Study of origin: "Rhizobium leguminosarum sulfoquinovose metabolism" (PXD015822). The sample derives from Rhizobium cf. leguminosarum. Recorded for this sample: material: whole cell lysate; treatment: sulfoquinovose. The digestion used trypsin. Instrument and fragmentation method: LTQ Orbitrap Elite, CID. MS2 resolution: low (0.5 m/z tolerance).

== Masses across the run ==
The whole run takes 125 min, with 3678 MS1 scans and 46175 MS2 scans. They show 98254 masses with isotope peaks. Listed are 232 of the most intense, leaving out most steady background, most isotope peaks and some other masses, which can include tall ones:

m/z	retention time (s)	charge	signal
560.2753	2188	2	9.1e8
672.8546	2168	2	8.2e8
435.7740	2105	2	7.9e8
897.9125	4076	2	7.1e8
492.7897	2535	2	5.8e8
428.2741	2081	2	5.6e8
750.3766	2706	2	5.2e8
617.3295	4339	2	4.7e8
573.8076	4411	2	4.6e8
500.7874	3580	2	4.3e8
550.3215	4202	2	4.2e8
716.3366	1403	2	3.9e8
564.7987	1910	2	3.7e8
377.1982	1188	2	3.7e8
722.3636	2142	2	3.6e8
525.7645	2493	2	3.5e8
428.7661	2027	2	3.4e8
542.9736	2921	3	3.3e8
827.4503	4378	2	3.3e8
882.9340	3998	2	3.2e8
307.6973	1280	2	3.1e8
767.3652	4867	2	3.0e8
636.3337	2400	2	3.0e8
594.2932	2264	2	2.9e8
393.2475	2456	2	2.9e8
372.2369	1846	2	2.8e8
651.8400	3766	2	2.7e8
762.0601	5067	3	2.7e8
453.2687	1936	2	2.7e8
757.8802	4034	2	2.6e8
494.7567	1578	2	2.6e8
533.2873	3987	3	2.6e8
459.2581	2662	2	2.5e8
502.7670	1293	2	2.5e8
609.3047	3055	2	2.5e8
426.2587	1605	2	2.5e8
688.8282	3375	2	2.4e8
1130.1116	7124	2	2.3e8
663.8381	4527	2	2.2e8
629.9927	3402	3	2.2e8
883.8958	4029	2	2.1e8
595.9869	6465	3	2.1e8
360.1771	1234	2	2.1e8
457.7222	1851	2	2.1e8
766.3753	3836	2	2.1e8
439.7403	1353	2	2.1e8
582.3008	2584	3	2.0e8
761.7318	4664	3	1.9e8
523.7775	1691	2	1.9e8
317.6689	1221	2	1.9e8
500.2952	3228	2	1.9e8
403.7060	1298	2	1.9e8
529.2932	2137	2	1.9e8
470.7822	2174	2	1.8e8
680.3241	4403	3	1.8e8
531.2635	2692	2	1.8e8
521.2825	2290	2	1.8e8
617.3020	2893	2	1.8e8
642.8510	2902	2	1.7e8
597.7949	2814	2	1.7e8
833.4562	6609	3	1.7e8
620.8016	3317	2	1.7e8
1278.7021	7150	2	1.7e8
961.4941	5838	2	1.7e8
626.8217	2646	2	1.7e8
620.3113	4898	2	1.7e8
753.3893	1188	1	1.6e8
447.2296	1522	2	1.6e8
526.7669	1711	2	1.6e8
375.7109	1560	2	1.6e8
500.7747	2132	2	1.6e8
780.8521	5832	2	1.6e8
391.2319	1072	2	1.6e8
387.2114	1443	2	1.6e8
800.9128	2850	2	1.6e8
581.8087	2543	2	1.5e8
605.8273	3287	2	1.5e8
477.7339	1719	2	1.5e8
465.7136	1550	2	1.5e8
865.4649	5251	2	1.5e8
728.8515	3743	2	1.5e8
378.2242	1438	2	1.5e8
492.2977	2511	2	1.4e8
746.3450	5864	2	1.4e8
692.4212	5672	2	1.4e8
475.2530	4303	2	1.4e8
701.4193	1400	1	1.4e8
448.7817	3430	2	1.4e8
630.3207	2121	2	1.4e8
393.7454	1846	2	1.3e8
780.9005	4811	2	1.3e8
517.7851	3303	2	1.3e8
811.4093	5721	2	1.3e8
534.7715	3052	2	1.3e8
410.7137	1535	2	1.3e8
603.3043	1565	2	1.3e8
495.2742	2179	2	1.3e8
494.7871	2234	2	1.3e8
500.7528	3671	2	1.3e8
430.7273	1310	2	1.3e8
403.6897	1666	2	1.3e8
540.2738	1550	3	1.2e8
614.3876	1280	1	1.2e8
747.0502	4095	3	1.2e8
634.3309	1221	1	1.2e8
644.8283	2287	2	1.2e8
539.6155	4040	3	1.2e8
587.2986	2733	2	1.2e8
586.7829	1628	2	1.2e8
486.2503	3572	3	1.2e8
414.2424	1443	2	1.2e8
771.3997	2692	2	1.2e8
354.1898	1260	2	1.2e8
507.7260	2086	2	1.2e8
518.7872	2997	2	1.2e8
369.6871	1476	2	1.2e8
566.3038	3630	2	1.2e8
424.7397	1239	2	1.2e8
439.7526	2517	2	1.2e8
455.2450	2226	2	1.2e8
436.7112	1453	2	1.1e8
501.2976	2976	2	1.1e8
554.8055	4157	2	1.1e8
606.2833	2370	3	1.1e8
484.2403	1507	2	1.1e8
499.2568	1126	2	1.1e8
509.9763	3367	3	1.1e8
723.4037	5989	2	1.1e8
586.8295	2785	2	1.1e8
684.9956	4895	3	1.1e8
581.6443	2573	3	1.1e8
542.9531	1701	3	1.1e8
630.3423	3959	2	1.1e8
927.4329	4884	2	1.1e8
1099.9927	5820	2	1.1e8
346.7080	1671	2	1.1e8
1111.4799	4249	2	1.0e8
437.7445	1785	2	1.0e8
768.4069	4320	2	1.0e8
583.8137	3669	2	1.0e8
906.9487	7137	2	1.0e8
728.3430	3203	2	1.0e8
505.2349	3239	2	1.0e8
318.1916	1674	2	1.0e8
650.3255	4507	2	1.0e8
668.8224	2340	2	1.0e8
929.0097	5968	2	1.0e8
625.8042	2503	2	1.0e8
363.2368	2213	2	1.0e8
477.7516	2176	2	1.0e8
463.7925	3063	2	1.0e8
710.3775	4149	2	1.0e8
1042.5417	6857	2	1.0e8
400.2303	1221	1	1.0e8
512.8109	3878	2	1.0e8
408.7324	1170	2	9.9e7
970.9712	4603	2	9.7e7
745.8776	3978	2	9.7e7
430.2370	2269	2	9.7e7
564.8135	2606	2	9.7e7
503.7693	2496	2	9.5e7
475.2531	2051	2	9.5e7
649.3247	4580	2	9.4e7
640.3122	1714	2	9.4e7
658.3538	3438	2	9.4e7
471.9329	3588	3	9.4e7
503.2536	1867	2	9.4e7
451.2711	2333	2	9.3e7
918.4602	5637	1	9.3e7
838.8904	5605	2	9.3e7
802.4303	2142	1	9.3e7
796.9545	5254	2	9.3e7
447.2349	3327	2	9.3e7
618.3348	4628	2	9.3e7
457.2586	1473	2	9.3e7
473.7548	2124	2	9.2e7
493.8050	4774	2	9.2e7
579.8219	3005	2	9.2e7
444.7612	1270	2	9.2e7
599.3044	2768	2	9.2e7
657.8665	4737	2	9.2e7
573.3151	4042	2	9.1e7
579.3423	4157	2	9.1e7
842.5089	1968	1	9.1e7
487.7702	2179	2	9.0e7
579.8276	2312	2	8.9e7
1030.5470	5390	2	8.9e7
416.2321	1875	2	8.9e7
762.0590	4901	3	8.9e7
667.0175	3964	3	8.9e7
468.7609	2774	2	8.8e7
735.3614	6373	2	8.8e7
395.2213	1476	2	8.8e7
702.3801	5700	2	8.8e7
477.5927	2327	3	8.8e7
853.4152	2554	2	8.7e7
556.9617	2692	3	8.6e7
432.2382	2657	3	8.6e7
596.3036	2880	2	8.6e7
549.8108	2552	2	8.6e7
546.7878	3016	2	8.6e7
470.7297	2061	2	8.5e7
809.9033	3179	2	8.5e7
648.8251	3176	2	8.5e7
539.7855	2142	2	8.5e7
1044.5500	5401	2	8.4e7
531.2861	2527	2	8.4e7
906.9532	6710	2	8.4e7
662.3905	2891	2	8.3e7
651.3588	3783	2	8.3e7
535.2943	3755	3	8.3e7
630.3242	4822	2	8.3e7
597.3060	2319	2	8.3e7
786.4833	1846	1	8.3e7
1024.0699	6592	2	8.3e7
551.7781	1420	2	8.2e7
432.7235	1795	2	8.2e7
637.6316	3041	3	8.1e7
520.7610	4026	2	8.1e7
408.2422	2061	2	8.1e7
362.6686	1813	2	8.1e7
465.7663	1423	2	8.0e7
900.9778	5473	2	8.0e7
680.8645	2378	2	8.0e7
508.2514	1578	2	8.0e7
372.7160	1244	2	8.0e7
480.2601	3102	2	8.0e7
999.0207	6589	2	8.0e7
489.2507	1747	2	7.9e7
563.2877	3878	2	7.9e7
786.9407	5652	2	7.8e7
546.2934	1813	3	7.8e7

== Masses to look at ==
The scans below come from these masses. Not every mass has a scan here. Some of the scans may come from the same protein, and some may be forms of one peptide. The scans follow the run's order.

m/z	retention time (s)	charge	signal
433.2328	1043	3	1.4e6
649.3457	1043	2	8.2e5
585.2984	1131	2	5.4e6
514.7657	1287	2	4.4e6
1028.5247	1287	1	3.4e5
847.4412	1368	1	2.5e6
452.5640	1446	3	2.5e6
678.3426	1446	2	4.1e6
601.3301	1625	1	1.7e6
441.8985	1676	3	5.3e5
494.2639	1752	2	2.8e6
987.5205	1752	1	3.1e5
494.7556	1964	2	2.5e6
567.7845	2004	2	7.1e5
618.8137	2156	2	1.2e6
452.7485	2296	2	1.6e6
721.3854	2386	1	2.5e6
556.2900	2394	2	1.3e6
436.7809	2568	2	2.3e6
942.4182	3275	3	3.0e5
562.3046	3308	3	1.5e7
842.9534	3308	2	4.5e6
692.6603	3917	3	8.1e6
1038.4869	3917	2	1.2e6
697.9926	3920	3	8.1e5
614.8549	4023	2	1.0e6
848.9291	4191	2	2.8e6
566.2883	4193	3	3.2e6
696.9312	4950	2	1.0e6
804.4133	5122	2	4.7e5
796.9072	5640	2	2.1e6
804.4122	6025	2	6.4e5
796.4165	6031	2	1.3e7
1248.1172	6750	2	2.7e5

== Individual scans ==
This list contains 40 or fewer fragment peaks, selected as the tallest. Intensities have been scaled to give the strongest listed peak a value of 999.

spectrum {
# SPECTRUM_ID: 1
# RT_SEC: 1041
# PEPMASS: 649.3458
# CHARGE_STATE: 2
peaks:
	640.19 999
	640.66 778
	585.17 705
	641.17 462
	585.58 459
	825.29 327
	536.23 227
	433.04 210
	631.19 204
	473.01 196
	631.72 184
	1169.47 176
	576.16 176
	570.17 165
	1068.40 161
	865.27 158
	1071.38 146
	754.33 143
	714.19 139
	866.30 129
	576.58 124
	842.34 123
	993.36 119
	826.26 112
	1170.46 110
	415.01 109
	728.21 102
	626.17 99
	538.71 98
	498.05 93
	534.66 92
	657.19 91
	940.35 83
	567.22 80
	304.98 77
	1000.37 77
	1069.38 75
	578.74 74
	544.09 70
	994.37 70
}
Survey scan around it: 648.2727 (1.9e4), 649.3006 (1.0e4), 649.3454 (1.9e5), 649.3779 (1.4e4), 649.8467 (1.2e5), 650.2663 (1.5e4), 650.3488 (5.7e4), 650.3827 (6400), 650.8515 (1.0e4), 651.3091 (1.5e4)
Sequence: KTGADAIAHGATGK
ID confidence: 0.99
From: Argininosuccinate synthase (argG, A0AB35FEK0, Rhizobium laguerreae)
Ions assigned: 304.98 [y(3)]; 433.04 [y(5)]; 570.17 [y(6)]; 641.17 [y(7)]; 754.33 [y(8)]; 825.29 [y(9)]; 940.35 [y(10)]; 1068.40 [y(12)]; 534.66 [y(12)^2]; 1169.47 [y(13)]; 585.17 [y(13)^2]; 473.01 [b(5)]; 544.09 [b(6)]; 657.19 [b(7)]; 728.21 [b(8)]; 865.27 [b(9)]; 993.36 [b(11)]; 415.01 [y(5)-H2O]; 567.22 [b(13)-H2O^2]; 576.16 [b(13)^2 or y(13)-H2O^2]; 640.19 [parent-H2O^2]; 826.26 [y(9) 13C]; 1069.38 [y(12) 13C]; 1170.46 [y(13) 13C]

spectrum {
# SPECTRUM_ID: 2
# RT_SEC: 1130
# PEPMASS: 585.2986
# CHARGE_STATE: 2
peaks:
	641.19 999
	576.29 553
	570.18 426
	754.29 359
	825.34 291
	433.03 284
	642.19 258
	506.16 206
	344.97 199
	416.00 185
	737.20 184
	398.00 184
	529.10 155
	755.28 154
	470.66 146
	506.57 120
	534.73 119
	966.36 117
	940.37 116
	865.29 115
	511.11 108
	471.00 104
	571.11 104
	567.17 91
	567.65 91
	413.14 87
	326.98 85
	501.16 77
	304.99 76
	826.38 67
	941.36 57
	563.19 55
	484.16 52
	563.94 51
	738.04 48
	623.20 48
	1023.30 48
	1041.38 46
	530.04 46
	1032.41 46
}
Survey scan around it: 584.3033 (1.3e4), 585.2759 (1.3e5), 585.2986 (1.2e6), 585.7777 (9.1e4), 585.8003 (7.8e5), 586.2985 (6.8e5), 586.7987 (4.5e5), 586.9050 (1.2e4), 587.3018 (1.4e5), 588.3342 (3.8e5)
Relative to scan 1, the neutral mass is about 128.09 Da lighter. Shared peaks include that scan's y(3), y(5), y(6), y(7), y(8), y(9), y(10) and y(12)^2. Moved by the same mass: scan 1's b(5) to 344.97 (b(4) here), b(6) to 416.00 (b(5) here), b(7) to 529.10 (b(6) here), b(9) to 737.20 (b(8) here), b(11) to 865.29 (b(10) here).
Sequence: TGADAIAHGATGK
ID confidence: 0.99
From: Argininosuccinate synthase (argG, A0AB35FEK0, Rhizobium laguerreae)
Ions assigned: 304.99 [y(3)]; 433.03 [y(5)]; 570.18 [y(6)]; 641.19 [y(7)]; 754.29 [y(8)]; 825.34 [y(9)]; 413.14 [y(9)^2]; 940.37 [y(10)]; 470.66 [y(10)^2]; 506.16 [y(11)^2]; 534.73 [y(12)^2]; 344.97 [b(4)]; 416.00 [b(5)]; 529.10 [b(6)]; 737.20 [b(8)]; 865.29 [b(10)]; 966.36 [b(11)]; 1023.30 [b(12)]; 623.20 [y(7)-H2O]; 326.98 [b(4)-H2O]; 398.00 [b(5)-H2O]; 511.11 [b(6)-H2O]; 501.16 [a(6)]; 576.29 [parent-H2O^2]; 530.04 [b(6) 13C]; 571.11 [y(6) 13C]; 642.19 [y(7) 13C]; 738.04 [b(8) 13C]; 755.28 [y(8) 13C]; 826.38 [y(9) 13C]; 941.36 [y(10) 13C]

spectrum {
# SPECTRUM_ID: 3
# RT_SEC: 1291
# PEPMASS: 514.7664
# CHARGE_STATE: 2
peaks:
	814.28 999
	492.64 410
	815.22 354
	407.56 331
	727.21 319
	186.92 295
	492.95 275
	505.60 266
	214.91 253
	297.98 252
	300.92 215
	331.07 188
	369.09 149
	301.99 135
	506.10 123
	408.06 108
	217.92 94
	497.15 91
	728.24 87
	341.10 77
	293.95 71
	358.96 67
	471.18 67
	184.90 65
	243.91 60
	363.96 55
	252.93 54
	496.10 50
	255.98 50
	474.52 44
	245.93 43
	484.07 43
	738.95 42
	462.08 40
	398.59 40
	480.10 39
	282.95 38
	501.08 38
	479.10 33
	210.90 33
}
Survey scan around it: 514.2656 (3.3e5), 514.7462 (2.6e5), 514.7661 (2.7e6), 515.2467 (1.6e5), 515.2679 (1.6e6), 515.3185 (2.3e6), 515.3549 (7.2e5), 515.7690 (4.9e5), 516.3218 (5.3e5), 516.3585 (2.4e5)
Sequence: TISPEAAPDK
ID confidence: 0.90
From: Argininosuccinate synthase (argG, A0AB35FEK0, Rhizobium laguerreae)
Ions assigned: 358.96 [y(3)]; 501.08 [y(5)]; 727.21 [y(7)]; 363.96 [y(7)^2]; 814.28 [y(8)]; 407.56 [y(8)^2]; 214.91 [b(2)]; 301.99 [b(3)]; 243.91 [y(2)-H2O]; 341.10 [y(3)-H2O]; 484.07 [y(5)-NH3]; 186.92 [a(2)]; 505.60 [parent-H2O^2]; 728.24 [y(7) 13C]; 815.22 [y(8) 13C]

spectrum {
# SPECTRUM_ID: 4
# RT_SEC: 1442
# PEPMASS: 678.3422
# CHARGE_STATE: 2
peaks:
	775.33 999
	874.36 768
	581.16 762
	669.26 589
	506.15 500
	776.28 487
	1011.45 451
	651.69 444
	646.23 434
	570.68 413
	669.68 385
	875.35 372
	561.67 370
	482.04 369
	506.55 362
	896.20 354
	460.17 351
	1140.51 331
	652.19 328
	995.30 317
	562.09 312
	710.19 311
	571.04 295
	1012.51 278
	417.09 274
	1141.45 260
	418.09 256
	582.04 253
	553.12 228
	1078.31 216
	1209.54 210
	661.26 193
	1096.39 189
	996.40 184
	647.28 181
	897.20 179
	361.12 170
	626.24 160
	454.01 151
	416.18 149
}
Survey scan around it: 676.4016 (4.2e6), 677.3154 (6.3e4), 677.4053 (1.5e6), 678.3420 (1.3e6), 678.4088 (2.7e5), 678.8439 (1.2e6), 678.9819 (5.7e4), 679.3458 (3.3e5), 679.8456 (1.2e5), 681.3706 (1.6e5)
Sequence: SQEHVEGEVTLK
ID confidence: 0.99
From: Argininosuccinate synthase (argG, A0AB35FEK0, Rhizobium laguerreae)
Ions assigned: 361.12 [y(3)]; 460.17 [y(4)]; 646.23 [y(6)]; 775.33 [y(7)]; 874.36 [y(8)]; 1011.45 [y(9)]; 506.15 [y(9)^2]; 1140.51 [y(10)]; 570.68 [y(10)^2]; 482.04 [b(4)]; 581.16 [b(5)]; 710.19 [b(6)]; 896.20 [b(8)]; 995.30 [b(9)]; 1096.39 [b(10)]; 1209.54 [b(11)]; 1078.31 [b(10)-H2O]; 454.01 [a(4)]; 553.12 [a(5)]; 669.26 [parent-H2O^2]; 582.04 [b(5) 13C]; 647.28 [y(6) 13C]; 776.28 [y(7) 13C]; 875.35 [y(8) 13C]; 897.20 [b(8) 13C]; 996.40 [b(9) 13C]; 1012.51 [y(9) 13C]; 1141.45 [y(10) 13C]

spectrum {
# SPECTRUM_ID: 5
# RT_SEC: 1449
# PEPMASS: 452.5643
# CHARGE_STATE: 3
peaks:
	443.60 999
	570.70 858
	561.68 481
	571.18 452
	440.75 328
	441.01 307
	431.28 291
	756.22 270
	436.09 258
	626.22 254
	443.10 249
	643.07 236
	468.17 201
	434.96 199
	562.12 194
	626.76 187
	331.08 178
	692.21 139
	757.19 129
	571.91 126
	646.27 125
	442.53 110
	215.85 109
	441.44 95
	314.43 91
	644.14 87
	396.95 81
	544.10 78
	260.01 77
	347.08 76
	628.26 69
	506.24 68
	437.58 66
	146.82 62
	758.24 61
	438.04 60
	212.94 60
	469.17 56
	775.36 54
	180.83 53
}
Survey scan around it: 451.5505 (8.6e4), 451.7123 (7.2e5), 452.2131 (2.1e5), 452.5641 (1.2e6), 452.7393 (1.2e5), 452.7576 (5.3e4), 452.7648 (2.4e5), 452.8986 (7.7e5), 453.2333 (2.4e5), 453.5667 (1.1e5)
The same neutral mass as scan 4, in a different charge state and at about the same time. Shared peaks include scan 4's y(6), y(7), y(9)^2 and y(10)^2.
Sequence: SQEHVEGEVTLK
ID confidence: 0.99
From: Argininosuccinate synthase (argG, A0AB35FEK0, Rhizobium laguerreae)
Ions assigned: 260.01 [y(2)]; 646.27 [y(6)]; 775.36 [y(7)]; 438.04 [y(8)^2]; 506.24 [y(9)^2]; 570.70 [y(10)^2]; 692.21 [b(6)-H2O]

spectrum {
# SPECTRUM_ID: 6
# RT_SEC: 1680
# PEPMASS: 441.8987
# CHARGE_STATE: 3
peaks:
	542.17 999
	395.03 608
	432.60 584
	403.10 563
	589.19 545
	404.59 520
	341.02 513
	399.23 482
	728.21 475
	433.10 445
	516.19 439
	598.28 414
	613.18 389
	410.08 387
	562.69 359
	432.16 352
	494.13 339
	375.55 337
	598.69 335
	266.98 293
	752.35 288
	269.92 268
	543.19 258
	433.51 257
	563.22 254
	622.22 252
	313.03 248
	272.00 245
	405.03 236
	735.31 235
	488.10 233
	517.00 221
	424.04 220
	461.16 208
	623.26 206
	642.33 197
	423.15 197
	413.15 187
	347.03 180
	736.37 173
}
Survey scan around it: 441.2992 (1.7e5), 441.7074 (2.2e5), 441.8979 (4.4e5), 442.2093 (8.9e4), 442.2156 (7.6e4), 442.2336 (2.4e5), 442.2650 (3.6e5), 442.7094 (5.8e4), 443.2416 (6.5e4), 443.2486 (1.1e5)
Sequence: GAAHLKDDIMPR
ID confidence: 0.99
From: Argininosuccinate synthase (argG, A0AB35FEK0, Rhizobium laguerreae)
Ions assigned: 272.00 [y(2)]; 403.10 [y(3)]; 516.19 [y(4)]; 494.13 [y(8)^2]; 562.69 [y(9)^2]; 598.28 [y(10)^2]; 423.15 [y(11)^3]; 404.59 [b(8)^2]; 461.16 [b(9)^2]

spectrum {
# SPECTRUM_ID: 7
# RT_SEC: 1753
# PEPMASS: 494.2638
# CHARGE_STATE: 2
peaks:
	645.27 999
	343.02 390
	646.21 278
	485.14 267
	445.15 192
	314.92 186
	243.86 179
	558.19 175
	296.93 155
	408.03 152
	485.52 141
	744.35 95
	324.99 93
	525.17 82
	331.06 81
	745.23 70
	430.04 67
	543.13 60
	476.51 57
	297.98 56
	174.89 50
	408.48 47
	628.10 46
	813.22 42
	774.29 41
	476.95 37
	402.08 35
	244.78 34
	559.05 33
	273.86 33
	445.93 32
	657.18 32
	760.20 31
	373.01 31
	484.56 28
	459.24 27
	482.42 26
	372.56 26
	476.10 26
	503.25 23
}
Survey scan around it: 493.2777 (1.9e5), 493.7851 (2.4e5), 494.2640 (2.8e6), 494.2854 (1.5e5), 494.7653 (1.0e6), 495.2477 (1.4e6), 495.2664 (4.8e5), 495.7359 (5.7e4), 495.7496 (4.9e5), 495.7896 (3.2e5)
Sequence: GDAVSINGVR
ID confidence: 0.99
From: Argininosuccinate synthase (argG, A0AB35FEK0, Rhizobium laguerreae)
Ions assigned: 174.89 [y(1)]; 331.06 [y(3)]; 445.15 [y(4)]; 558.19 [y(5)]; 645.27 [y(6)]; 744.35 [y(7)]; 372.56 [y(7)^2]; 408.03 [y(8)^2]; 243.86 [b(3)]; 343.02 [b(4)]; 430.04 [b(5)]; 543.13 [b(6)]; 657.18 [b(7)]; 813.22 [b(9)]; 324.99 [b(4)-H2O]; 525.17 [b(6)-H2O]; 402.08 [a(5)]; 485.14 [parent-H2O^2]; 559.05 [y(5) 13C]; 646.21 [y(6) 13C]

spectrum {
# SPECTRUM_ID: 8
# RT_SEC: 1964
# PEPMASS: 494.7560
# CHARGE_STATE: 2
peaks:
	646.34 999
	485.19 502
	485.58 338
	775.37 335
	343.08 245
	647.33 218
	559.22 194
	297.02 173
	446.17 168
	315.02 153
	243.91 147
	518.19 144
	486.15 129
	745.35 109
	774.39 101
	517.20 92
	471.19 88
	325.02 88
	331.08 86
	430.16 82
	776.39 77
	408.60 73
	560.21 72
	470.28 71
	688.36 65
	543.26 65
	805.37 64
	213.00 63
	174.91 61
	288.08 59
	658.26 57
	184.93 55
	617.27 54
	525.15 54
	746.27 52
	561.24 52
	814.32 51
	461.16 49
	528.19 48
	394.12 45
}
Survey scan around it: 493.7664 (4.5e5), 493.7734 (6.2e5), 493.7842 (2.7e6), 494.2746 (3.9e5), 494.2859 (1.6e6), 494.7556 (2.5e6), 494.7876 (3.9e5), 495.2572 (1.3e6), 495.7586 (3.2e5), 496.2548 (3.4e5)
Compared with scan 7, this peptide measures about 0.98 Da heavier. Recurring here: scan 7's b(3), b(4), b(5), b(6), y(1) and y(3).
Sequence: GDAVSIN(+0.98)GVR
ID confidence: 0.99
From: Argininosuccinate synthase (argG, A0AB35FEK0, Rhizobium laguerreae)
Ions assigned: 174.91 [y(1)]; 331.08 [y(3)]; 446.17 [y(4)]; 559.22 [y(5)]; 646.34 [y(6)]; 745.35 [y(7)]; 408.60 [y(8)^2]; 243.91 [b(3)]; 343.08 [b(4)]; 430.16 [b(5)]; 543.26 [b(6)]; 658.26 [b(7)]; 814.32 [b(9)]; 325.02 [b(4)-H2O]; 525.15 [b(6)-H2O]; 315.02 [a(4)]; 485.58 [parent-H2O^2]; 560.21 [y(5) 13C]; 647.33 [y(6) 13C]; 746.27 [y(7) 13C]

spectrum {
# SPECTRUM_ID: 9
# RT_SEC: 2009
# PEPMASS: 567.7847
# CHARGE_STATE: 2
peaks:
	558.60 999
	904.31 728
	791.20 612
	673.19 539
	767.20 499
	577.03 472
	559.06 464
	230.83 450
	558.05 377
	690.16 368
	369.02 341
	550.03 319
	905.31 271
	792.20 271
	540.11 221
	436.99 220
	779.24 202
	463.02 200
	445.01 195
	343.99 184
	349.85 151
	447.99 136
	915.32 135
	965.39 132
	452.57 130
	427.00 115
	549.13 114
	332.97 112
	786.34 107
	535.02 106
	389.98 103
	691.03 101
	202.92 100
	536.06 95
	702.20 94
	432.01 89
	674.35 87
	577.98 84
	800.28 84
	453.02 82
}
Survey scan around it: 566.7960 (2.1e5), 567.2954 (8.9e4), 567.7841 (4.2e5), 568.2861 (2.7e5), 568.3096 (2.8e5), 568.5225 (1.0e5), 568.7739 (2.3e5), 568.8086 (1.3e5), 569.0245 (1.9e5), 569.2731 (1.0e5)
Sequence: TELTLEDGTR
ID confidence: 0.99
From: PilZ domain-containing protein (GR257_02630, A0A7K3VAJ8, Rhizobium leguminosarum)
Ions assigned: 332.97 [y(3)]; 447.99 [y(4)]; 577.03 [y(5)]; 690.16 [y(6)]; 791.20 [y(7)]; 904.31 [y(8)]; 452.57 [y(8)^2]; 230.83 [b(2)]; 343.99 [b(3)]; 445.01 [b(4)]; 558.05 [b(5)]; 427.00 [b(4)-H2O]; 540.11 [b(5)-H2O]; 202.92 [a(2)]; 558.60 [parent-H2O^2]; 577.98 [y(5) 13C]; 691.03 [y(6) 13C]; 792.20 [y(7) 13C]; 905.31 [y(8) 13C]

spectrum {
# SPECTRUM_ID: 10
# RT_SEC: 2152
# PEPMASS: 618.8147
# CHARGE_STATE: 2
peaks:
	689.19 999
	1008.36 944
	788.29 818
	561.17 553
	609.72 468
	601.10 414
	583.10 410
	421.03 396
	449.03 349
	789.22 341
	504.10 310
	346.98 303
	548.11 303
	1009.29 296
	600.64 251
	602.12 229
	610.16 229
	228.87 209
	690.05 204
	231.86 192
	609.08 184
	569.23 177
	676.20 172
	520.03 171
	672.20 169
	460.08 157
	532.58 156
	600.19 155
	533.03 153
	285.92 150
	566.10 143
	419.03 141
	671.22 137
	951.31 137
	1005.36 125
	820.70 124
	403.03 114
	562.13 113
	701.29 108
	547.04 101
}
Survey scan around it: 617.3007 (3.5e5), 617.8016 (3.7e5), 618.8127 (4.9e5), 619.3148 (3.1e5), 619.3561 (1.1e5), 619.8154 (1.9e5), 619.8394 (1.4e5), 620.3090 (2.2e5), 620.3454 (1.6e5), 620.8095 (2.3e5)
Sequence: VEGYVQTIDGR
ID confidence: 0.50
Next best: VEGYVQTLDGR (0.50)
From: PilZ domain-containing protein (GR257_02630, A0A7K3VAJ8, Rhizobium leguminosarum)
Ions assigned under the best match: 231.86 [y(2)]; 346.98 [y(3)]; 460.08 [y(4)]; 561.17 [y(5)]; 689.19 [y(6)]; 788.29 [y(7)]; 951.31 [y(8)]; 1008.36 [y(9)]; 569.23 [y(10)^2]; 228.87 [b(2)]; 285.92 [b(3)]; 449.03 [b(4)]; 548.11 [b(5)]; 676.20 [b(6)]; 1005.36 [b(9)]; 671.22 [y(6)-H2O]; 672.20 [y(6)-NH3]; 421.03 [a(4)]; 609.72 [parent-H2O^2]; 562.13 [y(5) 13C]; 690.05 [y(6) 13C]; 789.22 [y(7) 13C]; 1009.29 [y(9) 13C]

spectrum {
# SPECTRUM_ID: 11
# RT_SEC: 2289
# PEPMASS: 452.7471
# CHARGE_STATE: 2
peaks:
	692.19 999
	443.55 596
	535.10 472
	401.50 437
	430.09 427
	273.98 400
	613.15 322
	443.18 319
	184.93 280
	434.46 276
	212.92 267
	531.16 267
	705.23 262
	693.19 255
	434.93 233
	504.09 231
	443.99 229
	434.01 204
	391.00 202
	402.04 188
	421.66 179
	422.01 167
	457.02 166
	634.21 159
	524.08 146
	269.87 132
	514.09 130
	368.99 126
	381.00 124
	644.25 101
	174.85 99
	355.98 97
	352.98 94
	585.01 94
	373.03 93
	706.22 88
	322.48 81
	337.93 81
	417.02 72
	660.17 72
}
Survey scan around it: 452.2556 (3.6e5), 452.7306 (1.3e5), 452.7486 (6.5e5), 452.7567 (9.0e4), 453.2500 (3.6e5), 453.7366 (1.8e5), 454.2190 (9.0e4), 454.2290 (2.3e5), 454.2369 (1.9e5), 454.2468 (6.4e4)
Sequence: unknown

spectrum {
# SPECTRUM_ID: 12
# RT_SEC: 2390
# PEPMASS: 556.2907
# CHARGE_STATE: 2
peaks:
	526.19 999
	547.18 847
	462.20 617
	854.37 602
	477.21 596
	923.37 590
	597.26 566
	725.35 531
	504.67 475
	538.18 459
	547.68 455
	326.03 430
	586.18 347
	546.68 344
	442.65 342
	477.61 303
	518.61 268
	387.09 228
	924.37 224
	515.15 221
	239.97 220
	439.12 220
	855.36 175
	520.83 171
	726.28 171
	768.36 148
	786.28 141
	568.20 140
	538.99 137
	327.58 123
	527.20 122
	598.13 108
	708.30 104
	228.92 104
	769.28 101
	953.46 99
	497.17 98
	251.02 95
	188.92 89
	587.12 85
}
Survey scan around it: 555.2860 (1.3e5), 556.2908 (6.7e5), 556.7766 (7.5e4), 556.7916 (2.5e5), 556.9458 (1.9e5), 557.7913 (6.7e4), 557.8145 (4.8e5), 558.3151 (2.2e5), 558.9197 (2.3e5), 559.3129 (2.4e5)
Sequence: ASVEQASLHIG
ID confidence: 0.99
From: Aldolase (GR257_13350, A0A7K3VG95, Rhizobium leguminosarum)
Ions assigned: 188.92 [y(2)]; 326.03 [y(3)]; 439.12 [y(4)]; 526.19 [y(5)]; 597.26 [y(6)]; 725.35 [y(7)]; 854.37 [y(8)]; 953.46 [y(9)]; 477.21 [y(9)^2]; 520.83 [y(10)^2]; 387.09 [b(4)]; 515.15 [b(5)]; 586.18 [b(6)]; 786.28 [b(8)]; 923.37 [b(9)]; 462.20 [b(9)^2]; 708.30 [y(7)-NH3]; 239.97 [b(3)-H2O]; 497.17 [b(5)-H2O]; 568.20 [b(6)-H2O]; 768.36 [b(8)-H2O]; 547.18 [parent-H2O^2]; 527.20 [y(5) 13C]; 587.12 [b(6) 13C]; 598.13 [y(6) 13C]; 726.28 [y(7) 13C]; 855.36 [y(8) 13C]; 924.37 [b(9) 13C]

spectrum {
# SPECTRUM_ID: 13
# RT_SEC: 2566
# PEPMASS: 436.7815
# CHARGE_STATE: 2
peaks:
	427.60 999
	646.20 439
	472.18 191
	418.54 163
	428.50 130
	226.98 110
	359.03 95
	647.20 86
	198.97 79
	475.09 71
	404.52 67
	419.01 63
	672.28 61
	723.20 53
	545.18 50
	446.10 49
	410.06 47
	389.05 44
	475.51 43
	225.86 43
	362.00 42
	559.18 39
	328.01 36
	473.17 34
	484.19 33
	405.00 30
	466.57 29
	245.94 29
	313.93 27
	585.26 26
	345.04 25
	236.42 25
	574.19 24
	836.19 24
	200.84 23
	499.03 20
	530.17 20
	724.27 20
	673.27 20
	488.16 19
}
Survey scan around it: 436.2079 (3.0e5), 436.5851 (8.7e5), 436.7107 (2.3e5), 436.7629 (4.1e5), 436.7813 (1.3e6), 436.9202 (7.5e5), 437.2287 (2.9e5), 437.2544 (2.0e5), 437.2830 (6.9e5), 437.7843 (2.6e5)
Sequence: TVLLTVAR
ID confidence: 0.40
Next best: LLTGVITR (0.10)
From: a variant or close relative of Argininosuccinate synthase (argG, A0AB35FEK0, Rhizobium laguerreae), if the peptide is right
Ions assigned under the best match: 245.94 [y(2)]; 345.04 [y(3)]; 446.10 [y(4)]; 559.18 [y(5)]; 672.28 [y(6)]; 200.84 [b(2)]; 313.93 [b(3)]; 427.60 [parent-H2O^2]; 673.27 [y(6) 13C]

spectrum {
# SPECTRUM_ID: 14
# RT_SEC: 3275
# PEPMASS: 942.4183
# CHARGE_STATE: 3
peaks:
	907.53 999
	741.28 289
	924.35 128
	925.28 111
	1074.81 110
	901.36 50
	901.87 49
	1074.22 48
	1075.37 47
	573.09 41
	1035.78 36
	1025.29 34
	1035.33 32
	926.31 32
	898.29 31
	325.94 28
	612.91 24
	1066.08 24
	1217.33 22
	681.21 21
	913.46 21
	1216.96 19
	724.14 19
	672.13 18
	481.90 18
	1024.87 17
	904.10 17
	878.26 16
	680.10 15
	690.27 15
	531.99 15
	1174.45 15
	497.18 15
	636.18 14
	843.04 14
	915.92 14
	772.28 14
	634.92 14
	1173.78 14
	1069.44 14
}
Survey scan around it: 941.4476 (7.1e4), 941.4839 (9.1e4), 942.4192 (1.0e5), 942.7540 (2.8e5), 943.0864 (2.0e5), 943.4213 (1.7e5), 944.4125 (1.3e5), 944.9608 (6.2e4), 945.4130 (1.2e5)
Sequence: none found

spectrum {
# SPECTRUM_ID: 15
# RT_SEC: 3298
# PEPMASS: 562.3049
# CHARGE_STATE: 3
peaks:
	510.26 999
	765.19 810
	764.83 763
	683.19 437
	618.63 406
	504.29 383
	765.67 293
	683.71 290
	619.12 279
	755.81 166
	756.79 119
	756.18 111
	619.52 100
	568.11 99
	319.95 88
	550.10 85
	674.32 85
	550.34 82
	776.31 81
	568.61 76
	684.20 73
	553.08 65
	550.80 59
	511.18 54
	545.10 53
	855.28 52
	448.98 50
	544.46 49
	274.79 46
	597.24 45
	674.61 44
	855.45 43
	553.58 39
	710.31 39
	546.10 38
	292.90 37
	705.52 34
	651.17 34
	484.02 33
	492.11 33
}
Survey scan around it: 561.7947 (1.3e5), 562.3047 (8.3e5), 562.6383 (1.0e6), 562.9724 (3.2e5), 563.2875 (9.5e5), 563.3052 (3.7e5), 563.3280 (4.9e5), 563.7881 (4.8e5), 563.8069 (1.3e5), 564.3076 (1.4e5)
Sequence: GVYETPGGTILLTAHR
ID confidence: 0.99
From: Argininosuccinate synthase (argG, A0AB35FEK0, Rhizobium laguerreae)
Ions assigned: 484.02 [y(4)]; 597.24 [y(5)]; 710.31 [y(6)]; 568.11 [y(11)^2]; 618.63 [y(12)^2]; 683.19 [y(13)^2]; 765.19 [y(14)^2]; 510.26 [y(14)^3]; 319.95 [b(3)]; 448.98 [b(4)]; 550.10 [b(5)]; 674.32 [y(13)-H2O^2]; 755.81 [b(15)^2 or y(14)-H2O^2]

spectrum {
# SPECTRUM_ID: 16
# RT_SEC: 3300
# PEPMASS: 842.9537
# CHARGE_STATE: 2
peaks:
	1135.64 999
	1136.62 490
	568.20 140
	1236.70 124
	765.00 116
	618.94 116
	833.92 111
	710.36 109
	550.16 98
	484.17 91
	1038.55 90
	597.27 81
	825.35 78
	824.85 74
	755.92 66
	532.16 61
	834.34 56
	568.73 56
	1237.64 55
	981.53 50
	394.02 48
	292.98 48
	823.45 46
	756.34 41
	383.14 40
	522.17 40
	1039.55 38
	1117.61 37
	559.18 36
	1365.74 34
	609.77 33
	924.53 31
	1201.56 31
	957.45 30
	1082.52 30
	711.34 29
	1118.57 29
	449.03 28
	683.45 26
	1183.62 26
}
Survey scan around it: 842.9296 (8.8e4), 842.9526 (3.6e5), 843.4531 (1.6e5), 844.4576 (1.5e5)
Same neutral mass as scan 15, in a different charge state and at about the same time. Shared peaks include scan 15's b(5), y(4), y(5), y(6), y(11)^2, y(12)^2, y(13)^2 and y(14)^2.
Sequence: GVYETPGGTILLTAHR
ID confidence: 0.99
From: Argininosuccinate synthase (argG, A0AB35FEK0, Rhizobium laguerreae)
Ions assigned: 383.14 [y(3)]; 484.17 [y(4)]; 597.27 [y(5)]; 710.36 [y(6)]; 823.45 [y(7)]; 924.53 [y(8)]; 981.53 [y(9)]; 1038.55 [y(10)]; 1135.64 [y(11)]; 568.20 [y(11)^2]; 1236.70 [y(12)]; 618.94 [y(12)^2]; 1365.74 [y(13)]; 683.45 [y(13)^2]; 765.00 [y(14)^2]; 449.03 [b(4)]; 550.16 [b(5)]; 1201.56 [b(12)]; 1117.61 [y(11)-H2O]; 609.77 [y(12)-H2O^2]; 532.16 [b(5)-H2O]; 957.45 [b(10)-H2O]; 1183.62 [b(12)-H2O]; 522.17 [a(5)]; 833.92 [parent-H2O^2]; 711.34 [y(6) 13C]; 1039.55 [y(10) 13C]; 1136.62 [y(11) 13C]; 1237.64 [y(12) 13C]

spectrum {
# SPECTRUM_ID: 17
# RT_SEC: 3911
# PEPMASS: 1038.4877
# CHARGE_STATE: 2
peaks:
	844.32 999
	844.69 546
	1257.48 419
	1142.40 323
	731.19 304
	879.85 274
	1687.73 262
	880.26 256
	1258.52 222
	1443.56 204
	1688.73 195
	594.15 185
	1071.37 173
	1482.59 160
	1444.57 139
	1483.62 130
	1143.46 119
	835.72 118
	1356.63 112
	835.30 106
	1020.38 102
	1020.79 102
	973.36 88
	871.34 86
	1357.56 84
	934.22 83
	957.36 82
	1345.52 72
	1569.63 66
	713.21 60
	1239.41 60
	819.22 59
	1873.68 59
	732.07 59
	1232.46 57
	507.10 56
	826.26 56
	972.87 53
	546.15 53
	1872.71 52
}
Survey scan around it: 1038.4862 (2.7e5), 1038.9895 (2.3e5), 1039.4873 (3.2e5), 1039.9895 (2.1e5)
Sequence: MGEAPFSVDANLLHSSSEGK
ID confidence: 0.99
From: Argininosuccinate synthase (argG, A0AB35FEK0, Rhizobium laguerreae)
Ions assigned: 507.10 [y(5)]; 594.15 [y(6)]; 731.19 [y(7)]; 844.32 [y(8)]; 957.36 [y(9)]; 1071.37 [y(10)]; 1142.40 [y(11)]; 1257.48 [y(12)]; 1356.63 [y(13)]; 1443.56 [y(14)]; 1687.73 [y(16)]; 844.69 [y(16)^2]; 879.85 [y(17)^2]; 973.36 [y(19)^2]; 819.22 [b(8)]; 934.22 [b(9)]; 1232.46 [b(12)]; 1345.52 [b(13)]; 1482.59 [b(14)]; 1569.63 [b(15)]; 1872.71 [b(18)]; 826.26 [y(8)-H2O]; 1239.41 [y(12)-H2O]; 835.30 [y(16)-H2O^2]; 732.07 [y(7) 13C]; 1143.46 [y(11) 13C]; 1258.52 [y(12) 13C]; 1357.56 [y(13) 13C]; 1444.57 [y(14) 13C]; 1483.62 [b(14) 13C]; 1688.73 [y(16) 13C]; 1873.68 [b(18) 13C]

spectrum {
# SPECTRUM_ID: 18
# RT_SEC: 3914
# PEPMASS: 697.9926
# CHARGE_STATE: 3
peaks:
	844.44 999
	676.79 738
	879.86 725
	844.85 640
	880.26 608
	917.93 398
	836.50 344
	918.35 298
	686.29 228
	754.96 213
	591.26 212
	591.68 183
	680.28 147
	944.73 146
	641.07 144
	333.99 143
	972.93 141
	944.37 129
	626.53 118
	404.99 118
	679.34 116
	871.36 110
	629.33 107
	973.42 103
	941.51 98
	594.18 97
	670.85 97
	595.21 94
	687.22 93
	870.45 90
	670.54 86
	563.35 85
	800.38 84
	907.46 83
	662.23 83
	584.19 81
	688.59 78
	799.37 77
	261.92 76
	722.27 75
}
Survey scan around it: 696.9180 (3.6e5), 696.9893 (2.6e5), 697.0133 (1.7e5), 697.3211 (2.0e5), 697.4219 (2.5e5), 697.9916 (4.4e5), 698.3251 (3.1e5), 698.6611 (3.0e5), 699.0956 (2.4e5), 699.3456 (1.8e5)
Compared with scan 17, the neutral mass is about 16.00 Da heavier. Recurring here: scan 17's y(6), y(16)^2, y(17)^2 and y(19)^2.
Sequence: M(+15.99)GEAPFSVDANLLHSSSEGK
ID confidence: 0.99
From: Argininosuccinate synthase (argG, A0AB35FEK0, Rhizobium laguerreae)
Ions assigned: 594.18 [y(6)]; 629.33 [y(12)^2]; 722.27 [y(14)^2]; 844.85 [y(16)^2]; 879.86 [y(17)^2]; 944.37 [y(18)^2]; 972.93 [y(19)^2]; 333.99 [b(3)]; 404.99 [b(4)]

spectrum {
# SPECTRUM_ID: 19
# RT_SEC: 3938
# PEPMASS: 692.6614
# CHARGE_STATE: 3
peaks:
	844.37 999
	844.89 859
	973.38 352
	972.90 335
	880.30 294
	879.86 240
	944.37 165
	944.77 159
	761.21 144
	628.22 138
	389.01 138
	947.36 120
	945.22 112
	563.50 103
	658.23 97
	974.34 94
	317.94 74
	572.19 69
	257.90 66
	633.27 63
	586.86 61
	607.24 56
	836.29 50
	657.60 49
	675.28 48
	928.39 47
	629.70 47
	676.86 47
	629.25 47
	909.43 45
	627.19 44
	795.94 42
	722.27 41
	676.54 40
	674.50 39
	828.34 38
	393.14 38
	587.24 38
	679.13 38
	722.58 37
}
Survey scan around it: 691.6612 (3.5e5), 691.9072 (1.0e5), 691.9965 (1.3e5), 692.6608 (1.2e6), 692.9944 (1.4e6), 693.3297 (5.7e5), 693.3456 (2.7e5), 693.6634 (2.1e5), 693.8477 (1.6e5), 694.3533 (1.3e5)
The same neutral mass as scan 17, in a different charge state and at about the same time. Recurring here: scan 17's y(8), y(16)^2, y(17)^2 and y(19)^2.
Sequence: MGEAPFSVDANLLHSSSEGK
ID confidence: 0.99
From: Argininosuccinate synthase (argG, A0AB35FEK0, Rhizobium laguerreae)
Ions assigned: 844.37 [y(8)]; 679.13 [y(13)^2]; 722.27 [y(14)^2]; 795.94 [y(15)^2]; 844.89 [y(16)^2]; 880.30 [y(17)^2]; 944.37 [y(18)^2]; 973.38 [y(19)^2]; 317.94 [b(3)]; 389.01 [b(4)]; 633.27 [b(6)]; 563.50 [y(16)^3 or y(11)-NH3^2]

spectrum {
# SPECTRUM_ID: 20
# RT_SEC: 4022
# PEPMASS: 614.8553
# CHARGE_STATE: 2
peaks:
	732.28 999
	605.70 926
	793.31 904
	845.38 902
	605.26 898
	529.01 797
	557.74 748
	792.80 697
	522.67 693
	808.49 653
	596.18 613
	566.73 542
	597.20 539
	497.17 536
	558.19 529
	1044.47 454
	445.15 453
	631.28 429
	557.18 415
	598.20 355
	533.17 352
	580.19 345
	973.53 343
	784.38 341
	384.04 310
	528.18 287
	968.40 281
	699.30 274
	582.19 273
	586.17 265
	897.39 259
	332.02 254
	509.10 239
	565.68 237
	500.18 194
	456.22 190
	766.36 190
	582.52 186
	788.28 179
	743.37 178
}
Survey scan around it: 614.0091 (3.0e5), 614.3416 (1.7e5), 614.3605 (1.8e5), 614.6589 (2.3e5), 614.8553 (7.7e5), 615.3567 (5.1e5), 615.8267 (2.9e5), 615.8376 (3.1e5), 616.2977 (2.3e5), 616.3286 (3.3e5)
Sequence: LAAQLTWLANK
ID confidence: 0.99
From: PilZ domain-containing protein (GR257_02630, A0A7K3VAJ8, Rhizobium leguminosarum)
Ions assigned: 332.02 [y(3)]; 445.15 [y(4)]; 631.28 [y(5)]; 732.28 [y(6)]; 845.38 [y(7)]; 973.53 [y(8)]; 1044.47 [y(9)]; 522.67 [y(9)^2]; 558.19 [y(10)^2]; 384.04 [b(4)]; 497.17 [b(5)]; 784.38 [b(7)]; 897.39 [b(8)]; 968.40 [b(9)]; 580.19 [b(6)-H2O]; 766.36 [b(7)-H2O]; 605.70 [parent-H2O^2]

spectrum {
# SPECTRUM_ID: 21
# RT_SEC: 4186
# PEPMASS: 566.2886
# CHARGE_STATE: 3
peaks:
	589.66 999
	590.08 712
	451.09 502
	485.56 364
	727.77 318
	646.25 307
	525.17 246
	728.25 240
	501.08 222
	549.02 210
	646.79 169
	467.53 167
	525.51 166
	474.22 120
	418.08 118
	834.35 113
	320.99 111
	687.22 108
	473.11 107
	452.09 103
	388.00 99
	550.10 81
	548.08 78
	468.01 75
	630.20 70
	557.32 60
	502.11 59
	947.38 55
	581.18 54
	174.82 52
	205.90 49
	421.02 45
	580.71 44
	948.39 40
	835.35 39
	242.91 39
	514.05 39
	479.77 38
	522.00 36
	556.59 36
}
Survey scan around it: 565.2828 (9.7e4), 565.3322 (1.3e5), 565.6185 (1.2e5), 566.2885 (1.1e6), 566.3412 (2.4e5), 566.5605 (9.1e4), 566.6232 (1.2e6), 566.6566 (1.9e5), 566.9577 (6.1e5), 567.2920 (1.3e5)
Sequence: EIYIEDVREEFVR
ID confidence: 0.99
From: Argininosuccinate synthase (argG, A0AB35FEK0, Rhizobium laguerreae)
Ions assigned: 418.08 [y(6)^2]; 467.53 [y(7)^2]; 525.17 [y(8)^2]; 589.66 [y(9)^2]; 646.25 [y(10)^2]; 727.77 [y(11)^2]; 485.56 [y(11)^3]

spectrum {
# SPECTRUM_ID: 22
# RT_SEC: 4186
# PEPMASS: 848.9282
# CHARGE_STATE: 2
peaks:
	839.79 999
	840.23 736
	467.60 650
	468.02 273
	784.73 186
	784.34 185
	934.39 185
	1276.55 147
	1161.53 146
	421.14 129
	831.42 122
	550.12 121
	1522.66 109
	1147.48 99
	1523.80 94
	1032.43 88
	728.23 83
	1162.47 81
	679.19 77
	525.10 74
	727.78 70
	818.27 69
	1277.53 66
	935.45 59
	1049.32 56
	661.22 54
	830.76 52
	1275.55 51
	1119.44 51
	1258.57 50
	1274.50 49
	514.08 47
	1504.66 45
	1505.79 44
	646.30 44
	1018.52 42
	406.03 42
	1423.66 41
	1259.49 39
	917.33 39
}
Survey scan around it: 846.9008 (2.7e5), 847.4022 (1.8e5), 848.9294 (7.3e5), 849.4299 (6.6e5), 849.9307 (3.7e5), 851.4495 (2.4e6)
The same neutral mass as scan 21, in a different charge state and at about the same time. The peaks in common include scan 21's y(7)^2, y(8)^2, y(10)^2 and y(11)^2.
Sequence: EIYIEDVREEFVR
ID confidence: 0.99
From: Argininosuccinate synthase (argG, A0AB35FEK0, Rhizobium laguerreae)
Ions assigned: 421.14 [y(3)]; 550.12 [y(4)]; 679.19 [y(5)]; 934.39 [y(7)]; 467.60 [y(7)^2]; 1049.32 [y(8)]; 525.10 [y(8)^2]; 646.30 [y(10)^2]; 728.23 [y(11)^2]; 784.73 [y(12)^2]; 406.03 [b(3)]; 1018.52 [b(8)]; 1147.48 [b(9)]; 1276.55 [b(10)]; 1423.66 [b(11)]; 1522.66 [b(12)]; 661.22 [y(5)-H2O]; 818.27 [y(6)-NH3]; 917.33 [y(7)-NH3]; 1032.43 [y(8)-NH3]; 1161.53 [y(9)-NH3]; 1274.50 [y(10)-NH3]; 1258.57 [b(10)-H2O]; 1504.66 [b(12)-H2O]; 1119.44 [a(9)]; 839.79 [parent-H2O^2]; 935.45 [y(7) 13C]; 1162.47 [y(9)-NH3 13C]; 1277.53 [b(10) 13C]; 1505.79 [b(12)-H2O 13C]; 1523.80 [b(12) 13C]

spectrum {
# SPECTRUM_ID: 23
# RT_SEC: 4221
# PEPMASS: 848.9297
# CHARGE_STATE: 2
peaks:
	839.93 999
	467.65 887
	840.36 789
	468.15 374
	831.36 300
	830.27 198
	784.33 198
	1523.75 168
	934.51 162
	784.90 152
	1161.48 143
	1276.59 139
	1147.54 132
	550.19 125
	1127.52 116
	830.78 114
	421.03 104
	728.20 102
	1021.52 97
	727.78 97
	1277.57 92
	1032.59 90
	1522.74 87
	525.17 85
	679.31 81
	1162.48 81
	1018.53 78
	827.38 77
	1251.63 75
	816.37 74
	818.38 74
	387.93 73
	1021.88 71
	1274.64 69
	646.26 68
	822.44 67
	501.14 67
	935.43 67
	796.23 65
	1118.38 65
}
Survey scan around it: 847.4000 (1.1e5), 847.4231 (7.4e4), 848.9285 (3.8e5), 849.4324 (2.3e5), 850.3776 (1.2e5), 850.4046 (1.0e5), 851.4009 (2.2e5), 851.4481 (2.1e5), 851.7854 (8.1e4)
Same neutral mass as scan 21, at another charge. Shared peaks include that scan's y(7)^2, y(8)^2, y(10)^2 and y(11)^2.
Sequence: EIYIEDVREEFVR
ID confidence: 0.99
From: Argininosuccinate synthase (argG, A0AB35FEK0, Rhizobium laguerreae)
Ions assigned: 550.19 [y(4)]; 679.31 [y(5)]; 934.51 [y(7)]; 467.65 [y(7)^2]; 525.17 [y(8)^2]; 646.26 [y(10)^2]; 728.20 [y(11)^2]; 784.33 [y(12)^2]; 1018.53 [b(8)]; 1147.54 [b(9)]; 1276.59 [b(10)]; 1522.74 [b(12)]; 818.38 [y(6)-NH3]; 1032.59 [y(8)-NH3]; 1161.48 [y(9)-NH3]; 1274.64 [y(10)-NH3]; 839.93 [parent-H2O^2]; 935.43 [y(7) 13C]; 1162.48 [y(9)-NH3 13C]; 1277.57 [b(10) 13C]

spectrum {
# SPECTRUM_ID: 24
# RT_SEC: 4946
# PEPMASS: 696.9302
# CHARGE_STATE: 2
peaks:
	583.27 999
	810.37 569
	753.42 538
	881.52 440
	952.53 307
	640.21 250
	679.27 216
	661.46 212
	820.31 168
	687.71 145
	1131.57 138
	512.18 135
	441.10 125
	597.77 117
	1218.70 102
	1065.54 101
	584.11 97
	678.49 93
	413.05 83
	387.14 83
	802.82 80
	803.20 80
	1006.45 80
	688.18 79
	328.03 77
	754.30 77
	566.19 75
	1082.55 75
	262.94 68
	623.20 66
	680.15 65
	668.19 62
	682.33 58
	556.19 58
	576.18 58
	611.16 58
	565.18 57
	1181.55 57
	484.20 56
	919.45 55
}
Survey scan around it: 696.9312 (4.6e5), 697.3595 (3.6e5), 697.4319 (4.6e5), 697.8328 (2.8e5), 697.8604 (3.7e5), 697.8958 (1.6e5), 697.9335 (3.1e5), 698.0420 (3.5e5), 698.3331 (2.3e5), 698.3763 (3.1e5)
Sequence: VVEIAQGLPVLVR
ID confidence: 0.99
From: Aldolase (GR257_13350, A0A7K3VG95, Rhizobium leguminosarum)
Ions assigned: 387.14 [y(3)]; 583.27 [y(5)]; 753.42 [y(7)]; 881.52 [y(8)]; 952.53 [y(9)]; 1065.54 [y(10)]; 597.77 [y(11)^2]; 328.03 [b(3)]; 441.10 [b(4)]; 512.18 [b(5)]; 640.21 [b(6)]; 810.37 [b(8)]; 1006.45 [b(10)]; 1218.70 [b(12)]; 565.18 [y(5)-H2O]; 566.19 [y(5)-NH3]; 623.20 [b(6)-NH3]; 679.27 [b(7)-H2O]; 413.05 [a(4)]; 484.20 [a(5)]; 687.71 [parent-H2O^2]; 584.11 [y(5) 13C]; 754.30 [y(7) 13C]

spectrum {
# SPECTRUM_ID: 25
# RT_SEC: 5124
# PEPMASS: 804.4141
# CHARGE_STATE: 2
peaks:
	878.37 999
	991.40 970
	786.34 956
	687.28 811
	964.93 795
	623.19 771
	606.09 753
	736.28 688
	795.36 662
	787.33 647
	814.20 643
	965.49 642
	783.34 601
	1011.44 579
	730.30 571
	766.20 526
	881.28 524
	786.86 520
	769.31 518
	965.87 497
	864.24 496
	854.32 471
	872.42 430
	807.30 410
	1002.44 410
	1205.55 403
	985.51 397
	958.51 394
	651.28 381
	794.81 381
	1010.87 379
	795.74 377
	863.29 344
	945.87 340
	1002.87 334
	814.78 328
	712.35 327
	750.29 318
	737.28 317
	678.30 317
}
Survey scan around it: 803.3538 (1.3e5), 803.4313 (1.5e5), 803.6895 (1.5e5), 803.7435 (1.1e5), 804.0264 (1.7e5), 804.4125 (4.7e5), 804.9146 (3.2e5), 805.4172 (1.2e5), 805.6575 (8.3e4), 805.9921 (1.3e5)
Sequence: M(+15.99)SPATLLAALNNYGR
ID confidence: 0.99
From: Argininosuccinate synthase (argG, A0AB35FEK0, Rhizobium laguerreae)
Ions assigned: 623.19 [y(5)]; 736.28 [y(6)]; 807.30 [y(7)]; 878.37 [y(8)]; 991.40 [y(9)]; 1205.55 [y(11)]; 687.28 [y(13)^2]; 730.30 [b(7)]; 872.42 [b(9)]; 985.51 [b(10)]; 795.36 [parent-H2O^2]; 737.28 [y(6) 13C]

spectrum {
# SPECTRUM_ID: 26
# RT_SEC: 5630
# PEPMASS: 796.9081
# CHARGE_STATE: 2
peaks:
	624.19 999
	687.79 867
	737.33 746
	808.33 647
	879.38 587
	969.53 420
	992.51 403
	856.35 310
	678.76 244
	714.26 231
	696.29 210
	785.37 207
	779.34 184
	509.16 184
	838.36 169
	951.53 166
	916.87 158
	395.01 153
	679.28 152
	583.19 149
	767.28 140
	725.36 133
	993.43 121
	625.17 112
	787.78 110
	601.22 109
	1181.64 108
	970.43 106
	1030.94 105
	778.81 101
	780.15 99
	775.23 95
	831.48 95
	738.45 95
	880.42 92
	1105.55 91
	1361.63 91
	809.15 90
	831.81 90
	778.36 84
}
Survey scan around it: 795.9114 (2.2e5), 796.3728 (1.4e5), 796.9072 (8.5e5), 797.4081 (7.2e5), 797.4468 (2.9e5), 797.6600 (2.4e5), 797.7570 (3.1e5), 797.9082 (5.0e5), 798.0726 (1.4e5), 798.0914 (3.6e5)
Sequence: MSPATLLAALN(+0.98)NYGR
ID confidence: 0.75
Next best: MSPATLLAALNN(+0.98)YGR (0.25)
From: Argininosuccinate synthase (argG, A0AB35FEK0, Rhizobium laguerreae)
Ions assigned under the best match: 395.01 [y(3)]; 509.16 [y(4)]; 624.19 [y(5)]; 737.33 [y(6)]; 808.33 [y(7)]; 879.38 [y(8)]; 992.51 [y(9)]; 1105.55 [y(10)]; 687.79 [y(13)^2]; 601.22 [b(6)]; 714.26 [b(7)]; 785.37 [b(8)]; 856.35 [b(9)]; 969.53 [b(10)]; 1361.63 [b(13)]; 583.19 [b(6)-H2O]; 696.29 [b(7)-H2O]; 767.28 [b(8)-H2O]; 838.36 [b(9)-H2O]; 951.53 [b(10)-H2O]; 787.78 [parent-H2O^2]; 625.17 [y(5) 13C]; 738.45 [y(6) 13C]; 809.15 [y(7) 13C]; 880.42 [y(8) 13C]; 970.43 [b(10) 13C]; 993.43 [y(9) 13C]

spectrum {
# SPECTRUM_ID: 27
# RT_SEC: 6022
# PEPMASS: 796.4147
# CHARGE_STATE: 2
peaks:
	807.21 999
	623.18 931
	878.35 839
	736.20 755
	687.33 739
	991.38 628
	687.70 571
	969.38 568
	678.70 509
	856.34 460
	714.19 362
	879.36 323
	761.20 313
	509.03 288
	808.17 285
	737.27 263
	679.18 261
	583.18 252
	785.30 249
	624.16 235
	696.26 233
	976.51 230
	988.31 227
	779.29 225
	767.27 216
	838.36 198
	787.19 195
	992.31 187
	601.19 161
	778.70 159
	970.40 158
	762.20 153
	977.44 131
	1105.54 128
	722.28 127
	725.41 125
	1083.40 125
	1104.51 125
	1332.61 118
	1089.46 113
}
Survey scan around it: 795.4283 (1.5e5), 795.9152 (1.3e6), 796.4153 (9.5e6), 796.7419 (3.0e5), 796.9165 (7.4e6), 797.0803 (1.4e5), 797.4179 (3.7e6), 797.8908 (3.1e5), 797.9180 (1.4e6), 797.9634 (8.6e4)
Against scan 25, this peptide measures about 16.00 Da lighter. The peaks in common include scan 25's y(5), y(6), y(7), y(8), y(9) and y(13)^2. Moved by the same mass: that scan's b(7) to 714.19, b(9) to 856.34, b(10) to 969.38.
Sequence: MSPATLLAALNNYGR
ID confidence: 0.99
From: Argininosuccinate synthase (argG, A0AB35FEK0, Rhizobium laguerreae)
Ions assigned: 509.03 [y(4)]; 623.18 [y(5)]; 736.20 [y(6)]; 807.21 [y(7)]; 878.35 [y(8)]; 991.38 [y(9)]; 1104.51 [y(10)]; 687.33 [y(13)^2]; 601.19 [b(6)]; 714.19 [b(7)]; 785.30 [b(8)]; 856.34 [b(9)]; 969.38 [b(10)]; 1083.40 [b(11)]; 583.18 [b(6)-H2O]; 696.26 [b(7)-H2O]; 767.27 [b(8)-H2O]; 838.36 [b(9)-H2O]; 787.19 [parent-H2O^2]; 624.16 [y(5) 13C]; 737.27 [y(6) 13C]; 808.17 [y(7) 13C]; 879.36 [y(8) 13C]; 970.40 [b(10) 13C]; 992.31 [y(9) 13C]

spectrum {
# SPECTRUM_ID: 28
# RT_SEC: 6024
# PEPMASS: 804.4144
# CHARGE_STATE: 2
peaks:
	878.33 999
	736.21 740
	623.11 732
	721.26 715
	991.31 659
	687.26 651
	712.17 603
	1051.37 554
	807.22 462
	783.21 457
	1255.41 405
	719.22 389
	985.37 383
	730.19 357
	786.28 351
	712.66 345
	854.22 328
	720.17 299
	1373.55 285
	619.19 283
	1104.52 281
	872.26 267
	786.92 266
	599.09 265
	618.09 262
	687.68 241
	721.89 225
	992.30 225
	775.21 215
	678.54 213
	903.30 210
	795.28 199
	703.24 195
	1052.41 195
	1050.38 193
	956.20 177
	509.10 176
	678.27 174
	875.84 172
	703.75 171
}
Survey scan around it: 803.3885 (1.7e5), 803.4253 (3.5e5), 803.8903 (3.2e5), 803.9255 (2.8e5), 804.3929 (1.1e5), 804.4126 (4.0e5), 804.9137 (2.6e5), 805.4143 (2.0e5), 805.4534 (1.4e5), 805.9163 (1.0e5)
The same precursor as scan 25, but 15 min later. Shared peaks include scan 25's b(9), b(10), y(5), y(6), y(7), y(8), y(9) and y(13)^2.
Sequence: M(+15.99)SPATLLAALNNYGR
ID confidence: 0.99
From: Argininosuccinate synthase (argG, A0AB35FEK0, Rhizobium laguerreae)
Ions assigned: 509.10 [y(4)]; 623.11 [y(5)]; 736.21 [y(6)]; 807.22 [y(7)]; 878.33 [y(8)]; 991.31 [y(9)]; 1104.52 [y(10)]; 1373.55 [y(13)]; 687.26 [y(13)^2]; 730.19 [b(7)]; 872.26 [b(9)]; 985.37 [b(10)]; 719.22 [y(6)-NH3]; 678.27 [y(13)-H2O^2]; 721.89 [y(14)-H2O^2]; 599.09 [b(6)-H2O]; 712.17 [b(7)-H2O]; 783.21 [b(8)-H2O]; 795.28 [parent-H2O^2]; 992.30 [y(9) 13C]

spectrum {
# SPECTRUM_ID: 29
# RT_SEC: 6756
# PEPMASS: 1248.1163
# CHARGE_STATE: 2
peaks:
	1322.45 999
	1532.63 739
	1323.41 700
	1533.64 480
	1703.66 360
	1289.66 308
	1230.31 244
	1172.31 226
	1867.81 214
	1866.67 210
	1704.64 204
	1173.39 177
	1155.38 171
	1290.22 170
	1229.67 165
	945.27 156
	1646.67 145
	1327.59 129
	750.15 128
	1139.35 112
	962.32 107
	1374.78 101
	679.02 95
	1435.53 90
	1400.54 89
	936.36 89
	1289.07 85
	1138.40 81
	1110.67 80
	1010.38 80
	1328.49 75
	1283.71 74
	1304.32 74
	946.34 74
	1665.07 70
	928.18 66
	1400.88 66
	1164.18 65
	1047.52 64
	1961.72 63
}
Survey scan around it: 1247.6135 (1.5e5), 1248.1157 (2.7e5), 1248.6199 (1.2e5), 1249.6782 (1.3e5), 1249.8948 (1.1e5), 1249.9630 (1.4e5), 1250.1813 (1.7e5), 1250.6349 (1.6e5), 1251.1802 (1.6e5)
Sequence: TDIANIYGNPLPSQLFSEMIDR picked at isotope +1
ID confidence: 0.98
From: Aldolase (GR257_13350, A0A7K3VG95, Rhizobium leguminosarum)
Ions assigned: 750.15 [y(6)]; 1010.38 [y(8)]; 1138.40 [y(9)]; 1322.45 [y(11)]; 1435.53 [y(12)]; 1532.63 [y(13)]; 1646.67 [y(14)]; 1703.66 [y(15)]; 1866.67 [y(16)]; 1047.52 [y(18)^2]; 1139.35 [y(20)^2]; 962.32 [b(9)]; 1172.31 [b(11)]; 1304.32 [y(11)-H2O]; 1961.72 [y(17)-H2O]; 945.27 [b(9)-NH3]; 1155.38 [b(11)-NH3]; 946.34 [b(9)-NH3 13C]; 1173.39 [b(11) 13C]; 1323.41 [y(11) 13C]; 1533.64 [y(13) 13C]; 1704.64 [y(15) 13C]; 1867.81 [y(16) 13C]

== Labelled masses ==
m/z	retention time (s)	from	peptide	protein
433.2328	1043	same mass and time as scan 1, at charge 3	KTGADAIAHGATGK	argG
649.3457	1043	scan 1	KTGADAIAHGATGK	argG
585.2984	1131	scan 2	TGADAIAHGATGK	argG
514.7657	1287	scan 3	TISPEAAPDK	argG
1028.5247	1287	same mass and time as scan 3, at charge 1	TISPEAAPDK	argG
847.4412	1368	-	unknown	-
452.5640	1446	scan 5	SQEHVEGEVTLK	argG
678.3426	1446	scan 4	SQEHVEGEVTLK	argG
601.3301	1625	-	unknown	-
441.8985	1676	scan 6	GAAHLKDDIMPR	argG
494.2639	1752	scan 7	GDAVSINGVR	argG
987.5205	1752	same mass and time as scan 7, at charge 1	GDAVSINGVR	argG
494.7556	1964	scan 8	GDAVSIN(+0.98)GVR	argG
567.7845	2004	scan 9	TELTLEDGTR	PilZ domain-containing protein (A0A7K3VAJ8)
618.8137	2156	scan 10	VEGYVQTIDGR (I or L uncertain)	PilZ domain-containing protein (A0A7K3VAJ8)
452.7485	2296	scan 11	unknown	-
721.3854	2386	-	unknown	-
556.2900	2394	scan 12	ASVEQASLHIG	Aldolase (A0A7K3VG95)
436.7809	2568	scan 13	TVLLTVAR (only a guess)	a variant or close relative of argG, if the peptide is right
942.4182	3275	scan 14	unknown	-
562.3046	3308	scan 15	GVYETPGGTILLTAHR	argG
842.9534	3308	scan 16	GVYETPGGTILLTAHR	argG
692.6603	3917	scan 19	MGEAPFSVDANLLHSSSEGK	argG
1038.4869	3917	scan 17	MGEAPFSVDANLLHSSSEGK	argG
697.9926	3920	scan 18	M(+15.99)GEAPFSVDANLLHSSSEGK	argG
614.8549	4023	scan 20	LAAQLTWLANK	PilZ domain-containing protein (A0A7K3VAJ8)
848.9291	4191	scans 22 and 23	EIYIEDVREEFVR	argG
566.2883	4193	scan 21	EIYIEDVREEFVR	argG
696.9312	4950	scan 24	VVEIAQGLPVLVR	Aldolase (A0A7K3VG95)
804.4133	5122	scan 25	M(+15.99)SPATLLAALNNYGR	argG
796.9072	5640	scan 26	MSPATLLAALN(+0.98)NYGR (site uncertain)	argG
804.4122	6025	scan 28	M(+15.99)SPATLLAALNNYGR	argG
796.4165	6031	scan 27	MSPATLLAALNNYGR	argG
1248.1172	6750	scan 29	TDIANIYGNPLPSQLFSEMIDR picked at isotope +1	Aldolase (A0A7K3VG95)

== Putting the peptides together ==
- Scans 1, 2, 3, 4, 5, 6, 7, 8, 15, 16, 17, 18, 19, 21, 22, 23, 25, 26, 27 and 28: 10 peptides of Argininosuccinate synthase (argG, A0AB35FEK0, Rhizobium laguerreae). These scans cover residues 62-74, 112-125, 176-195, 212-221, 232-256, 277-292, 302-313 and 338-349 of its 407 residues. Scan 13 may belong here too.
- Scans 9, 10 and 20: 3 peptides of PilZ domain-containing protein (GR257_02630, A0A7K3VAJ8, Rhizobium leguminosarum). These scans cover residues 76-86, 102-112 and 133-142 of its 203 residues.
- Scans 12, 24 and 29: 3 peptides of Aldolase (GR257_13350, A0A7K3VG95, Rhizobium leguminosarum). These scans cover residues 78-99, 200-212 and 264-274 of its 274 residues.